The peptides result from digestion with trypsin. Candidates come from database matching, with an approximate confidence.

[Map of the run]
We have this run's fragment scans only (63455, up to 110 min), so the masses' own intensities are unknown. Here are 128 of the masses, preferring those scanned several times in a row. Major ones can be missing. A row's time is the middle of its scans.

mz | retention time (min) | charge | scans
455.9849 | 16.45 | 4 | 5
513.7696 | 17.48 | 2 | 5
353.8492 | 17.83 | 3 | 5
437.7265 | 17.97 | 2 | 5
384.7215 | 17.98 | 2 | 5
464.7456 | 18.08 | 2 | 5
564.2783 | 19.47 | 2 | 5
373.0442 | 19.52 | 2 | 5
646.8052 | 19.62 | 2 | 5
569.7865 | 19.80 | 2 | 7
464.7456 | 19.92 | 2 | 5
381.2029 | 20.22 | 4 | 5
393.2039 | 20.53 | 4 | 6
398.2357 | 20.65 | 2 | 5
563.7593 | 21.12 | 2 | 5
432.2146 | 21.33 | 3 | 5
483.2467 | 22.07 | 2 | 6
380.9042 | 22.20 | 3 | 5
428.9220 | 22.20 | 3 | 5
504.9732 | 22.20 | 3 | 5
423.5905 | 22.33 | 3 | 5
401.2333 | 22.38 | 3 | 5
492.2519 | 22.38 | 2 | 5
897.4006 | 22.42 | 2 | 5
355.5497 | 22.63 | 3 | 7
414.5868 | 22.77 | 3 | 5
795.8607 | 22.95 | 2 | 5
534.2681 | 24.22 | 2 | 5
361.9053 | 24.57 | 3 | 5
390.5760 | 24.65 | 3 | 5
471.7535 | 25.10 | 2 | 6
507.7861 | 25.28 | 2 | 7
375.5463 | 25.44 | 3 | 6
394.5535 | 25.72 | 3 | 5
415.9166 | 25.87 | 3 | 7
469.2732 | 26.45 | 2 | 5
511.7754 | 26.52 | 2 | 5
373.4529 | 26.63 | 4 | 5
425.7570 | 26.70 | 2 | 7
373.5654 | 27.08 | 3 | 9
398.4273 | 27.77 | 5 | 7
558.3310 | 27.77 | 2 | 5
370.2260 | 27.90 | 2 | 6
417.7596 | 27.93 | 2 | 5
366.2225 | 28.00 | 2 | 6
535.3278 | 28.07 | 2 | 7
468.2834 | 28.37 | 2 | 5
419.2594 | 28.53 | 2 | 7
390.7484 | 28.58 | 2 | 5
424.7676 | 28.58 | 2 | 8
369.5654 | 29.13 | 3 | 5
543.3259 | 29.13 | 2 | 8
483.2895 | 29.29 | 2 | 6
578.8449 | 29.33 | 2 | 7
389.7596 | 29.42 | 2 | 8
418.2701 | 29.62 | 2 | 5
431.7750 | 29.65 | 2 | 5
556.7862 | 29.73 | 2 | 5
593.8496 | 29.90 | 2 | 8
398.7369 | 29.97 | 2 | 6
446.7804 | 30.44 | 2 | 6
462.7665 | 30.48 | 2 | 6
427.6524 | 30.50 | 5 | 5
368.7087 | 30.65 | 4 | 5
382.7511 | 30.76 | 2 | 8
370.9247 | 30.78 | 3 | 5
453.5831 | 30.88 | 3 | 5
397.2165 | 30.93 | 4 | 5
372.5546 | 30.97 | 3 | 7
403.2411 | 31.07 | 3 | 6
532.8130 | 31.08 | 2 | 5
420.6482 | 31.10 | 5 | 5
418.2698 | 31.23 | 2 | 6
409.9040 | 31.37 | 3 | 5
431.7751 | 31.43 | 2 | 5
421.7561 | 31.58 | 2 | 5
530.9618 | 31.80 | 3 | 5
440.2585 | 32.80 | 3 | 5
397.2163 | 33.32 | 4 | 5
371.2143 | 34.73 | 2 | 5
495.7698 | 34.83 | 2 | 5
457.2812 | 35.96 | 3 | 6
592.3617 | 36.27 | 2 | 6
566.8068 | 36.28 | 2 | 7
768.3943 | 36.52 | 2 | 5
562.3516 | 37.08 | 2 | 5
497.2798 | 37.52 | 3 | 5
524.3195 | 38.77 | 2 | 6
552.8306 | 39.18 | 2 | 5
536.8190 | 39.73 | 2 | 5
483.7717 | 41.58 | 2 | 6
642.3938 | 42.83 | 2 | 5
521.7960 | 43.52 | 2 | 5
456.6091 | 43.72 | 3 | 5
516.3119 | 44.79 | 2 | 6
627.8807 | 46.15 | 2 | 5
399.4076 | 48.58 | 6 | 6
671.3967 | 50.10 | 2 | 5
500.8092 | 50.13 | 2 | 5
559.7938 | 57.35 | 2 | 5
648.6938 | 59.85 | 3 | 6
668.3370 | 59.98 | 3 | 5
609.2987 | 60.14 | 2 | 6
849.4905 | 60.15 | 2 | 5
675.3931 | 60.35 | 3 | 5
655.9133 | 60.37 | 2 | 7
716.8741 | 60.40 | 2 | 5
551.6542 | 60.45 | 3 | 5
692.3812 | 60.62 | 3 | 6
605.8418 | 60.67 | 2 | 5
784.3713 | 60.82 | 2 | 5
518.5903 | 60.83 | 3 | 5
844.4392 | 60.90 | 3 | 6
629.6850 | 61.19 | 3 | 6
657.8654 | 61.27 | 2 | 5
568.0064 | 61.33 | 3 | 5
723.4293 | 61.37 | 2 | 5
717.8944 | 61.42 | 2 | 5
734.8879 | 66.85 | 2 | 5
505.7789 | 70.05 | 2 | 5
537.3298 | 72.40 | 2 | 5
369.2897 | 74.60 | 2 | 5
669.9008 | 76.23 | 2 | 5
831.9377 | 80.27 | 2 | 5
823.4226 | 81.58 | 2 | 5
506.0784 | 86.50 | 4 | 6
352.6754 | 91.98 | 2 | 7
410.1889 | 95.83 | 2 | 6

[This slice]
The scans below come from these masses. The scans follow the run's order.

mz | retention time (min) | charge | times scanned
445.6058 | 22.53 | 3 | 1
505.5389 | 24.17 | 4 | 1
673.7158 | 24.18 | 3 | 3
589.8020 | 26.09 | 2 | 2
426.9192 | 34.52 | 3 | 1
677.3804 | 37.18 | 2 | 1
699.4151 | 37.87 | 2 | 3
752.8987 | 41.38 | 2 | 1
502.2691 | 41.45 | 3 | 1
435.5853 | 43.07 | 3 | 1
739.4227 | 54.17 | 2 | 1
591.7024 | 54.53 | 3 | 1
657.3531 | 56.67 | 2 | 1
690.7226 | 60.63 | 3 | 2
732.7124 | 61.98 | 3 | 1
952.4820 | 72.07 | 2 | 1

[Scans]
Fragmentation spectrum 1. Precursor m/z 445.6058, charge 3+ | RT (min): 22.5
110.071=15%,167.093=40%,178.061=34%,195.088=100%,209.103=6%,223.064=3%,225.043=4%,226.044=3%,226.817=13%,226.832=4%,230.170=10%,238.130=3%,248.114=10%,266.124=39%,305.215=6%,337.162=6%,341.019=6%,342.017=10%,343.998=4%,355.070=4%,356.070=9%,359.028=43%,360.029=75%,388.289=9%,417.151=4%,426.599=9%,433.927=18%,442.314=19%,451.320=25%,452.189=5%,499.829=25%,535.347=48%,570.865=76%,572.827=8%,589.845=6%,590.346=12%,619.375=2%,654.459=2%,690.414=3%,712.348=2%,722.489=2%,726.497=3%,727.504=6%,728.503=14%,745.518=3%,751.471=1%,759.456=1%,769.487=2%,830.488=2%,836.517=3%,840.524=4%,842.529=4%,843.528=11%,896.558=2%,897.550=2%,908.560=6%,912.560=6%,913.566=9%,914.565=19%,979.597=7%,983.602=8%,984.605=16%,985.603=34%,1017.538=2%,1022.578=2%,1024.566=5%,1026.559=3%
Likeliest peptide: GHAADK(tmtpro)K(tmtpro)
ID confidence: 98%
Fragment annotation: y1 +K(tmtpro) 451.320, y2 2+ +K(tmtpro) 442.314, y3 2+ +D 499.829, y4 2+ +A 535.347, y5 2+ +A 570.865, y6 3+ +H 426.599, b2 +GH 195.088, b3 +A 266.124, b4 +A 337.162, b5 +D 452.189, b3-H2O 248.114, a2 167.093, a3 238.130, internal HA 209.103, internal ADK(tmtpro) 619.375, internal AADK(tmtpro) 690.414, imm. H 110.071, tag ion 305.215

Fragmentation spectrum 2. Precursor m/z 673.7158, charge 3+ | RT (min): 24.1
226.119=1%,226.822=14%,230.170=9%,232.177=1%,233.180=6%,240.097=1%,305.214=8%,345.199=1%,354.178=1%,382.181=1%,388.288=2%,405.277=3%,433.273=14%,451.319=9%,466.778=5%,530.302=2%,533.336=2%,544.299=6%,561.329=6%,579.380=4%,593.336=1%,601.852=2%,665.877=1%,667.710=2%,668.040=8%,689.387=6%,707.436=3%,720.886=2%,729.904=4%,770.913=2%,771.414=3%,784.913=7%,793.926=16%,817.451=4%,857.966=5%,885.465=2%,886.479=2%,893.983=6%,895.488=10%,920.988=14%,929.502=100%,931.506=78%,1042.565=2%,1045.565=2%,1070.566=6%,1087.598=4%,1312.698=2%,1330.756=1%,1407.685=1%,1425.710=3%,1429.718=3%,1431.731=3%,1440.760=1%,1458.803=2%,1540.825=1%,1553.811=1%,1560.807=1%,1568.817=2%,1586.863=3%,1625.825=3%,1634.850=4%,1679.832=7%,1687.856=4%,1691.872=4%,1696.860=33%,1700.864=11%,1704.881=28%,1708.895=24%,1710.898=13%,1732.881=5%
Likeliest peptide: (tmtpro)-QQQQNRPQQQK(tmtpro)
ID confidence: 99%
Fragment annotation: y1 +K(tmtpro) 451.319, y2 +Q 579.380, y3 +Q 707.436, y5 2+ +PQ 466.778, y7 2+ +NR 601.852, y8 +Q 1330.756, y8 2+ 665.877, y9 +Q 1458.803, y9 2+ 729.904, y10 +Q 1586.863, y10 2+ 793.926, b1 +(tmtpro)-Q 433.273, b2 +Q 561.329, b3 +Q 689.387, b4 +Q 817.451, b5 +N 931.506, b6 +R 1087.598, b6 2+ 544.299, b8 +PQ 1312.698, b9 +Q 1440.760, b9 2+ 720.886, b10 +Q 1568.817, b10 2+ 784.913, y7-NH3 2+ 593.336, b6-NH3 1070.566, a1 405.277, a2 533.336, a10 1540.825, parent-H2O 3+ 667.710, parent-NH3 3+ 668.040, internal PQQ 354.178, tag ion 305.214

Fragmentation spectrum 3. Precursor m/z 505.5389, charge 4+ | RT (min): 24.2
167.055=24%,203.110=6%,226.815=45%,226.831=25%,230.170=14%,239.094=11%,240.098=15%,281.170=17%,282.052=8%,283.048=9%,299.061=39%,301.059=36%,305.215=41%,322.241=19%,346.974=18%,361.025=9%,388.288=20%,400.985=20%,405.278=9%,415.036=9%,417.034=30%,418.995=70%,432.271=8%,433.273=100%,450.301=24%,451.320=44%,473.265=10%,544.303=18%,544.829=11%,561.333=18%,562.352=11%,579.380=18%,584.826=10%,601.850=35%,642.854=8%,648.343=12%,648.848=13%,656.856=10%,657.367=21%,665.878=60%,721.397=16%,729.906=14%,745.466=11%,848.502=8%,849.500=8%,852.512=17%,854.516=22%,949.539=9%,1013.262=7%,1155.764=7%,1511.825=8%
Same neutral mass as scan 2, in a different charge state and at about the same time. Shared peaks include that scan's b1, b2, b6 2+, y1, y2, y7 2+, y8 2+ and y9 2+.
Likeliest peptide: (tmtpro)-QQQQNRPQQQK(tmtpro)
ID confidence: 99%
Fragment annotation: y1 +K(tmtpro) 451.320, y2 +Q 579.380, y6 2+ 544.829, y7 2+ +N 601.850, y8 2+ +Q 665.878, y9 2+ +Q 729.906, b1 +(tmtpro)-Q 433.273, b2 +Q 561.333, b6 2+ 544.303, b8 2+ +PQ 656.856, y2-NH3 562.352, y8-NH3 2+ 657.367, y9-NH3 2+ 721.397, b8-NH3 2+ 648.343, a1 405.278, tag ion 305.215, b8-NH3 2+ 13C 648.848

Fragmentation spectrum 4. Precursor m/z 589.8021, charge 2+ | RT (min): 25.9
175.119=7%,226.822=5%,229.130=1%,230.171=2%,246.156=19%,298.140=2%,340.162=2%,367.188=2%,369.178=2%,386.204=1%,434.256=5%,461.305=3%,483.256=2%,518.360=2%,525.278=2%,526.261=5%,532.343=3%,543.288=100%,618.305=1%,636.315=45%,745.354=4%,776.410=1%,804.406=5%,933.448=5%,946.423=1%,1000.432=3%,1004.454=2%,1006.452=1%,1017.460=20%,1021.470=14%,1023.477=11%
Likeliest peptide: (tmtpro)-ESDPAEAR
ID confidence: 99%
Fragment annotation: y1 +R 175.119, y2 +A 246.156, y5 +PAE 543.288, b1 +(tmtpro)-E 434.256, b3 +SD 636.315, b5 +PA 804.406, b6 +E 933.448, y2-NH3 229.130, y5-H2O 525.278, y5-NH3 526.261, b3-H2O 618.305, a5 776.410, internal PAE 298.140, internal PAEA 369.178

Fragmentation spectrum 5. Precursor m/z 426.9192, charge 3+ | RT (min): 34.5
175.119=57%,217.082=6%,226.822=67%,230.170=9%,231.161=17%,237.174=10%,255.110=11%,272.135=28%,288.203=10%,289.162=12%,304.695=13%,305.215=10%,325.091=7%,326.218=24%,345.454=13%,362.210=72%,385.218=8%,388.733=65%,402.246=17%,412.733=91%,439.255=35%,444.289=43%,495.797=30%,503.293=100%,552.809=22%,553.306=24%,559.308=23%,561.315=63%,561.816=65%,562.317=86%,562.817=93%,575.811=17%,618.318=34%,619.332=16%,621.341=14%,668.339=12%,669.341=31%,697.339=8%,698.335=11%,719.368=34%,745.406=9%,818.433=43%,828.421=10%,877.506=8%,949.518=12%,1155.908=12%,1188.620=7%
Likeliest peptide: (tmtpro)-RVTDTLNR
ID confidence: 99%
Fragment annotation: y1 +R 175.119, y2 +N 289.162, y3 +L 402.246, y4 +T 503.293, y5 +D 618.318, y6 +T 719.368, y7 +V 818.433, b1 2+ +(tmtpro)-R 231.161, b4 2+ +VTD 388.733, b5 +T 877.506, b5 2+ 439.255, b6 2+ +L 495.797, y2-NH3 272.135, y3-NH3 385.218, tag ion 305.215

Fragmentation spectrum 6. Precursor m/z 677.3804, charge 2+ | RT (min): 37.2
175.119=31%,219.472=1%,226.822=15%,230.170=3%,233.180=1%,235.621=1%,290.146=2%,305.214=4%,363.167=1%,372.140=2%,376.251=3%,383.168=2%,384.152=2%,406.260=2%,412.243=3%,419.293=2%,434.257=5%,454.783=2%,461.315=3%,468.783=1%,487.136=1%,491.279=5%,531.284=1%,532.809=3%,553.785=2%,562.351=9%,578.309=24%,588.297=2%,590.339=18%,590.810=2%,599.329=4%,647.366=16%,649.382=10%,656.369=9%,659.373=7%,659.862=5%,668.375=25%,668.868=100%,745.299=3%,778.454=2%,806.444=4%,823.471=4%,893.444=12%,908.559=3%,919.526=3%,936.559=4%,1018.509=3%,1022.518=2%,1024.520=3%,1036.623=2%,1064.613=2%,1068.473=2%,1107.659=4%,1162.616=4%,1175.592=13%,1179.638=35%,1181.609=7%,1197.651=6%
Likeliest peptide: (tmtpro)-RGSAFIQDR
ID confidence: 90%
Fragment annotation: y1 +R 175.119, y2 +D 290.146, y4 +IQ 531.284, y8 893.444, b1 +(tmtpro)-R 461.315, b5 823.471, b5 2+ 412.243, b6 +I 936.559, b6 2+ 468.783, b7 +Q 1064.613, b7 2+ 532.809, b8 +D 1179.638, b4-NH3 659.373, b5-NH3 806.444, b6-NH3 919.526, b8-NH3 1162.616, a6 908.559, a7 1036.623, parent-H2O 2+ 668.375, parent-NH3 2+ 668.868, internal GSAF 363.167, tag ion 305.214

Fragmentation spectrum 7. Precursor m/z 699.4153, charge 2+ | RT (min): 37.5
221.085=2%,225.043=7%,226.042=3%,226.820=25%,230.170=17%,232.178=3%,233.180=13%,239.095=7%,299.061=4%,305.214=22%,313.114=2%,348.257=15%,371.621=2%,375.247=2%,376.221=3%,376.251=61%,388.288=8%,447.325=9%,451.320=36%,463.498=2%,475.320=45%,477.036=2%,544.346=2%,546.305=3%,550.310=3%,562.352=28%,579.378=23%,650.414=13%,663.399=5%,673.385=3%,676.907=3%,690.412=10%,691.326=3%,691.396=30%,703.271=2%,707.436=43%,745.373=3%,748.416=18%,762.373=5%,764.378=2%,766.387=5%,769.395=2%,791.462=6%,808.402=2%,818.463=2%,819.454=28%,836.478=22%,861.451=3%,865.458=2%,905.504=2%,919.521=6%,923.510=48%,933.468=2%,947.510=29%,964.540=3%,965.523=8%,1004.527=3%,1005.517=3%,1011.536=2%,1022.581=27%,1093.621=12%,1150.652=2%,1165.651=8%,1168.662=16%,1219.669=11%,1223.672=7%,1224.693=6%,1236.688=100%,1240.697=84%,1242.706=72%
Likeliest peptide: (tmtpro)-AVSEGAQK(tmtpro)
ID confidence: 99%
Fragment annotation: y1 +K(tmtpro) 451.320, y2 +Q 579.378, y3 +A 650.414, y4 +G 707.436, y5 +E 836.478, y6 +S 923.510, y7 +V 1022.581, b1 +(tmtpro)-A 376.251, b2 +V 475.320, b3 +S 562.352, b4 +E 691.396, b5 +G 748.416, b6 +A 819.454, b7 +Q 947.510, y5-H2O 818.463, y6-H2O 905.504, b3-H2O 544.346, b4-H2O 673.385, a1 348.257, a2 447.325, a4 663.399, a6 791.462, a7 919.521, parent-H2O 2+ 690.412, tag ion 305.214

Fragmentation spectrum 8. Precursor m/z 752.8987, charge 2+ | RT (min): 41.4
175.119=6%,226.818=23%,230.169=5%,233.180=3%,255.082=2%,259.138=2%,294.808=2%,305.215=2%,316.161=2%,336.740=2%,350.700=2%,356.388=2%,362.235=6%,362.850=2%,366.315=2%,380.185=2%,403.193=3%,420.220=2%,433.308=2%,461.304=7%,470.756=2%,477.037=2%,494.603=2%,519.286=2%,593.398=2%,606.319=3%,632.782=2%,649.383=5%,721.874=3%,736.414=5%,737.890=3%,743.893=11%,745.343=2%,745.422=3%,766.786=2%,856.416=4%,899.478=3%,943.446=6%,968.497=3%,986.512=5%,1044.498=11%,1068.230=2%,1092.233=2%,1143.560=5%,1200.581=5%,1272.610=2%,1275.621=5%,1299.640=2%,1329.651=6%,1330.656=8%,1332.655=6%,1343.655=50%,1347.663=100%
Likeliest peptide: (tmtpro)-GVTSSYSVSGTR
ID confidence: 99%
Fragment annotation: y1 +R 175.119, y4 +SGT 420.220, y5 +V 519.286, y6 +S 606.319, y8 +SY 856.416, y9 +S 943.446, y10 +T 1044.498, y11 +V 1143.560, b1 +(tmtpro)-G 362.235, b2 +V 461.304, b4 +TS 649.383, b5 +S 736.414, b6 +Y 899.478, b7 +S 986.512, y2-NH3 259.138, y3-NH3 316.161, y4-NH3 403.193, b7-H2O 968.497, a2 433.308, parent-H2O 2+ 743.893, tag ion 305.215

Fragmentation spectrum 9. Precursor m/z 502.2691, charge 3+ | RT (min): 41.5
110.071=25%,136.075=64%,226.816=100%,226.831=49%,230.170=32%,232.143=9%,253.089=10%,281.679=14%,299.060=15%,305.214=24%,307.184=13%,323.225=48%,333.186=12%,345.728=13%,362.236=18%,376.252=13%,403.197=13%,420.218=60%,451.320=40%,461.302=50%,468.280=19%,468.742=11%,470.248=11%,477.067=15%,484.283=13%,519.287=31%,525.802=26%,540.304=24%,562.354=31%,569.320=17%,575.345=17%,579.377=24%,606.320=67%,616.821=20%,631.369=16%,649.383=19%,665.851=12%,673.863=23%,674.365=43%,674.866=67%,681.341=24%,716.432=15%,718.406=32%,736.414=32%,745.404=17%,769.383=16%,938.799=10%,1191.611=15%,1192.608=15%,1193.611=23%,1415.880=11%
The same neutral mass as scan 8, at another charge and at about the same time. Shared peaks include that scan's b1, b2, b4, b5, y4, y5 and y6.
Likeliest peptide: (tmtpro)-GVTSSYSVSGTR
ID confidence: 99%
Fragment annotation: y3 +GTR 333.186, y4 +S 420.218, y5 +V 519.287, y6 +S 606.320, y7 +Y 769.383, b1 +(tmtpro)-G 362.236, b2 +V 461.302, b3 +T 562.354, b4 +S 649.383, b5 +S 736.414, y4-NH3 403.197, b4-H2O 631.369, b5-H2O 718.406, imm. Y 136.075, tag ion 305.214

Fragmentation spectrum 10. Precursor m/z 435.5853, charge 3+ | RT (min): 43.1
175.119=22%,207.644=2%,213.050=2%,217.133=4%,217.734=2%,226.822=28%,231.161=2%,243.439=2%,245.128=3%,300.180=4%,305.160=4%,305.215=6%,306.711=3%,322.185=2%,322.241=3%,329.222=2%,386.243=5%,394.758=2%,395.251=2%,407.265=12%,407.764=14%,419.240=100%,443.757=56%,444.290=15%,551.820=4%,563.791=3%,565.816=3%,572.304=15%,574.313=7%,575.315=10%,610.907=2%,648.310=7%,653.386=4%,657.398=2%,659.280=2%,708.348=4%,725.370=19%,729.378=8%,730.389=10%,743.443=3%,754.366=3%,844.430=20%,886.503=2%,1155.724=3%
Likeliest peptide: (tmtpro)-RPVNDPFR
ID confidence: 99%
Fragment annotation: y1 +R 175.119, y2 +F 322.185, y3 +P 419.240, y5 +ND 648.310, y7 +PV 844.430, b1 2+ +(tmtpro)-R 231.161, b3 2+ +PV 329.222, b4 2+ +N 386.243, b5 +D 886.503, b5 2+ 443.757, b7 2+ +PF 565.816, y2-NH3 305.160, internal PF-CO 217.133, internal PF 245.128, tag ion 305.215

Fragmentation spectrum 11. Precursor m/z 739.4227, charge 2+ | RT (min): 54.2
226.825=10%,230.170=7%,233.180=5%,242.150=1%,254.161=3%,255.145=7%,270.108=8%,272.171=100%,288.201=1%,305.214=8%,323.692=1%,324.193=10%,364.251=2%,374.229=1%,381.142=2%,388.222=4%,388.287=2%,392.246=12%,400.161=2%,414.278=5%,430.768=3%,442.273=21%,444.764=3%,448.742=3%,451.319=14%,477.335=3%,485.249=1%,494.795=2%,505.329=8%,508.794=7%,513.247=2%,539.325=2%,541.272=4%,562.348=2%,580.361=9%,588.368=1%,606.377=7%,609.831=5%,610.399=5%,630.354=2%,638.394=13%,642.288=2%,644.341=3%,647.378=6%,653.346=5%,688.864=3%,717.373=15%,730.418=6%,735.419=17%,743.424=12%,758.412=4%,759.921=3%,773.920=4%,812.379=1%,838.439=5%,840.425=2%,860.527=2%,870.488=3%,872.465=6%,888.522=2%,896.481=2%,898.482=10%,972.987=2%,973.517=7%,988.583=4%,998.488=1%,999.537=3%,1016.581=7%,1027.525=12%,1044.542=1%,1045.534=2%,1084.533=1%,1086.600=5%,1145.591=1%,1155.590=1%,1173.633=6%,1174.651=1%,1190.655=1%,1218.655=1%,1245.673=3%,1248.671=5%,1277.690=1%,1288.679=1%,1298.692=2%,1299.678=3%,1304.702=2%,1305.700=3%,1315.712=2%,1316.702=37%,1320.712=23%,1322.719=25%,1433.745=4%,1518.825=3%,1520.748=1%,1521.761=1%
Likeliest peptide: (tmtpro)-SLTEYEK(tmtpro)
ID confidence: 99%
Fragment annotation: y1 +K(tmtpro) 451.319, y2 +E 580.361, y3 +Y 743.424, y4 +E 872.465, y5 +T 973.517, y6 +L 1086.600, b1 +(tmtpro)-S 392.246, b2 +L 505.329, b3 +T 606.377, b4 +E 735.419, b5 +Y 898.482, b6 +E 1027.525, y2-H2O 562.348, b3-H2O 588.368, a1 364.251, a2 477.335, a5 870.488, parent-H2O 2+ 730.418, tag ion 305.214

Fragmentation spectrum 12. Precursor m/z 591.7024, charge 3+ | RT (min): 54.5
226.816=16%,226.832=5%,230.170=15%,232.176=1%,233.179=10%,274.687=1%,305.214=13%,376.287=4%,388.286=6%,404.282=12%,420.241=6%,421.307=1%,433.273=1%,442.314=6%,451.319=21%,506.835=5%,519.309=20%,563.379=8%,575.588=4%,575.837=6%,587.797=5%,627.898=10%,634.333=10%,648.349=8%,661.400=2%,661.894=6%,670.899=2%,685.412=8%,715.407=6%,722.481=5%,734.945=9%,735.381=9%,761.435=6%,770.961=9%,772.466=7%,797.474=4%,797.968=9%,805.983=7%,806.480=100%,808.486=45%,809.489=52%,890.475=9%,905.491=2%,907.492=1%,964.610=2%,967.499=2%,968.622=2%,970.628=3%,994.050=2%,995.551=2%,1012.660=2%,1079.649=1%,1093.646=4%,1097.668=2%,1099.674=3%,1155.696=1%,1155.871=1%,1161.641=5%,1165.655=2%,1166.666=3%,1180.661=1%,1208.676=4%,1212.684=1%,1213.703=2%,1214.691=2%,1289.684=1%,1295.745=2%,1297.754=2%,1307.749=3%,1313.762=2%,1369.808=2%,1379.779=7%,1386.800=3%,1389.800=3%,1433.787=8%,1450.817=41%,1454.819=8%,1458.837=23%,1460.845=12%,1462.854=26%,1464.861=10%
Likeliest peptide: (tmtpro)-VDELEK(tmtpro)K(tmtpro)
ID confidence: 99%
Fragment annotation: y1 +K(tmtpro) 451.319, y2 2+ +K(tmtpro) 442.314, y3 +E 1012.660, y3 2+ 506.835, y4 2+ +L 563.379, y5 2+ +E 627.898, y6 +D 1369.808, y6 2+ 685.412, b1 +(tmtpro)-V 404.282, b2 +D 519.309, b3 +E 648.349, b4 +L 761.435, b5 +E 890.475, b6 2+ +K(tmtpro) 661.894, a1 376.287, tag ion 305.214

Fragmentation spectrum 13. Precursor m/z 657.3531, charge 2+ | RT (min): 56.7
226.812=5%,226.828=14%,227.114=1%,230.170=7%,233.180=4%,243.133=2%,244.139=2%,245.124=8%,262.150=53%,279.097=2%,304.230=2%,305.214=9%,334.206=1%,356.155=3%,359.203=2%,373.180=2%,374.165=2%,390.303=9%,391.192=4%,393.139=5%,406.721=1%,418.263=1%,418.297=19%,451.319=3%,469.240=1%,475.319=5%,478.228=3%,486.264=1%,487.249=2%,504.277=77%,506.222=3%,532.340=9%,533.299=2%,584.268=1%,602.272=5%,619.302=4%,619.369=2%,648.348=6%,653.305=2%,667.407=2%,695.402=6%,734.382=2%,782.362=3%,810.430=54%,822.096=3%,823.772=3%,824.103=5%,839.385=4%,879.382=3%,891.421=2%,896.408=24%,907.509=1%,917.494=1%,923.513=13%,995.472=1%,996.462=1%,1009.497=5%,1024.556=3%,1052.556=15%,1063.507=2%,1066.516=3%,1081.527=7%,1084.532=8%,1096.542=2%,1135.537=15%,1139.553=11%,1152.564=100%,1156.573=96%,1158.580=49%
Likeliest peptide: (tmtpro)-LGGYDLESR
ID confidence: 99%
Fragment annotation: y2 +SR 262.150, y3 +E 391.192, y4 +L 504.277, y5 +D 619.302, y6 +Y 782.362, y7 +G 839.385, y8 +G 896.408, b1 +(tmtpro)-L 418.297, b2 +G 475.319, b3 +G 532.340, b4 +Y 695.402, b5 +D 810.430, b6 +L 923.513, b7 +E 1052.556, y2-H2O 244.139, y2-NH3 245.124, y3-H2O 373.180, y3-NH3 374.165, y4-H2O 486.264, y4-NH3 487.249, y5-NH3 602.272, y8-NH3 879.382, a1 390.303, a4 667.407, a7 1024.556, parent-H2O 2+ 648.348, internal LE 243.133, internal YD 279.097, internal GGYD 393.139, tag ion 305.214

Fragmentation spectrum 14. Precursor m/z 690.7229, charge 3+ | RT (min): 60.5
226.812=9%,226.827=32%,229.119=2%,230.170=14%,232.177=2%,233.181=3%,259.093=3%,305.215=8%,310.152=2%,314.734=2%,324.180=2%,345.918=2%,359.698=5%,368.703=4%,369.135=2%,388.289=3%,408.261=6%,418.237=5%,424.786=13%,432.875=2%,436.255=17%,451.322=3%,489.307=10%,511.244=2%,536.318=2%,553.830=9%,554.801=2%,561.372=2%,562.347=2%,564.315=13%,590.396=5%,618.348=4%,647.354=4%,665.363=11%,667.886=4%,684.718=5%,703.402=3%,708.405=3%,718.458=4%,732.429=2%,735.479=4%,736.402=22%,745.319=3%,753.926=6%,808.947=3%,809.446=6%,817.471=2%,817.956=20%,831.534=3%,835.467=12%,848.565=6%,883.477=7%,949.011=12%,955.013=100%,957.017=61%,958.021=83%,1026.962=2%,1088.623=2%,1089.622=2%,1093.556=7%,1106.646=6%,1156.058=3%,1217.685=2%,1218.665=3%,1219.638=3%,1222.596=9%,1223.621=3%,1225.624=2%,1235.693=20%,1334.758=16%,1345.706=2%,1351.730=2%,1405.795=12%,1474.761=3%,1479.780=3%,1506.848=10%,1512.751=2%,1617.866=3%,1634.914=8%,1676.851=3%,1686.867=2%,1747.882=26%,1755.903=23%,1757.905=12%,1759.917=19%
Likeliest peptide: (tmtpro)-MQTAVEEEIQK(tmtpro)R
ID confidence: 99%
Fragment annotation: y3 +QK(tmtpro)R 735.479, y4 +I 848.565, y4 2+ 424.786, y5 2+ +E 489.307, y6 +E 1106.646, y6 2+ 553.830, y7 +E 1235.693, y7 2+ 618.348, y8 +V 1334.758, y8 2+ 667.886, y9 +A 1405.795, y9 2+ 703.402, y10 +T 1506.848, y10 2+ 753.926, y11 +Q 1634.914, y11 2+ 817.956, b1 +(tmtpro)-M 436.255, b2 +Q 564.315, b3 +T 665.363, b4 +A 736.402, b5 +V 835.467, b7 +EE 1093.556, b8 +E 1222.596, y2-NH3 590.396, y3-NH3 718.458, y4-NH3 831.534, y6-NH3 1089.622, y7-H2O 1217.685, y7-NH3 1218.665, y11-NH3 1617.866, y11-H2O 2+ 808.947, y11-NH3 2+ 809.446, b3-H2O 647.354, a1 408.261, a2 536.318, a4 708.405, parent-H2O 3+ 684.718, tag ion 305.215

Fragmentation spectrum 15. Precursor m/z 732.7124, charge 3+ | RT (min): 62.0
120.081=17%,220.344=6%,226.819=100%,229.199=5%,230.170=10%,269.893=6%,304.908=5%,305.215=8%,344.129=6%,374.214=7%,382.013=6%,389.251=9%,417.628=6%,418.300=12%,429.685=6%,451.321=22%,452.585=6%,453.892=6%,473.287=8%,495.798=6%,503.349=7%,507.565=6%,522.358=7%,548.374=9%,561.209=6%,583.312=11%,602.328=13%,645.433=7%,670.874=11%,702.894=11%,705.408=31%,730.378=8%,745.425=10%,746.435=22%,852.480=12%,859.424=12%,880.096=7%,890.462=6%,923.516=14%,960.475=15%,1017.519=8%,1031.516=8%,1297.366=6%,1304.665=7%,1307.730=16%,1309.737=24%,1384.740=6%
Likeliest peptide: (tmtpro)-VVSDFAANGATEQEVAAGR
ID confidence: 99%
Fragment annotation: y4 374.214, y5 +V 473.287, y6 +E 602.328, y7 +Q 730.378, y8 +E 859.424, y9 +T 960.475, y10 +A 1031.516, b2 +(tmtpro)-VV 503.349, b4 +SD 705.408, b5 +F 852.480, b6 +A 923.516, imm. F 120.081, tag ion 305.215

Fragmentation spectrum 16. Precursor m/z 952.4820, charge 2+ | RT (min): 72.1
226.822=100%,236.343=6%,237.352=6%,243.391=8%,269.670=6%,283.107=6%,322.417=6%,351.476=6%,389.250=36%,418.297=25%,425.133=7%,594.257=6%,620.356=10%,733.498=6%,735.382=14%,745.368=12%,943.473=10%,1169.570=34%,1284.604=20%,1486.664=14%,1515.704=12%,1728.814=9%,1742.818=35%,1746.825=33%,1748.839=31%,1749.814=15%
Likeliest peptide: (tmtpro)-LSDDSSSLSGFDLTR
ID confidence: 90%
Fragment annotation: y3 +LTR 389.250, y11 1169.570, y12 +D 1284.604, y14 +SD 1486.664, b1 +(tmtpro)-L 418.297, b3 +SD 620.356, b4 +D 735.382, b12 1515.704, parent-H2O 2+ 943.473

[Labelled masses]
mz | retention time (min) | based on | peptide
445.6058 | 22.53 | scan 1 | GHAADK(tmtpro)K(tmtpro)
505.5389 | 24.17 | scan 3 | (tmtpro)-QQQQNRPQQQK(tmtpro)
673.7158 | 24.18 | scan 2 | (tmtpro)-QQQQNRPQQQK(tmtpro)
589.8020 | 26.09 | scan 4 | (tmtpro)-ESDPAEAR
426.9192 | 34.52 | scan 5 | (tmtpro)-RVTDTLNR
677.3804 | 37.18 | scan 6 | (tmtpro)-RGSAFIQDR
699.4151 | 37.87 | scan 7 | (tmtpro)-AVSEGAQK(tmtpro)
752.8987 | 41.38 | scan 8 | (tmtpro)-GVTSSYSVSGTR
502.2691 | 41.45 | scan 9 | (tmtpro)-GVTSSYSVSGTR
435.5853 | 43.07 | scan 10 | (tmtpro)-RPVNDPFR
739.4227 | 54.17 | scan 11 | (tmtpro)-SLTEYEK(tmtpro)
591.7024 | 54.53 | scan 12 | (tmtpro)-VDELEK(tmtpro)K(tmtpro)
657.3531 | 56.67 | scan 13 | (tmtpro)-LGGYDLESR
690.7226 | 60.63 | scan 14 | (tmtpro)-MQTAVEEEIQK(tmtpro)R
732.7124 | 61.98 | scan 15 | (tmtpro)-VVSDFAANGATEQEVAAGR
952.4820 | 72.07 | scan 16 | (tmtpro)-LSDDSSSLSGFDLTR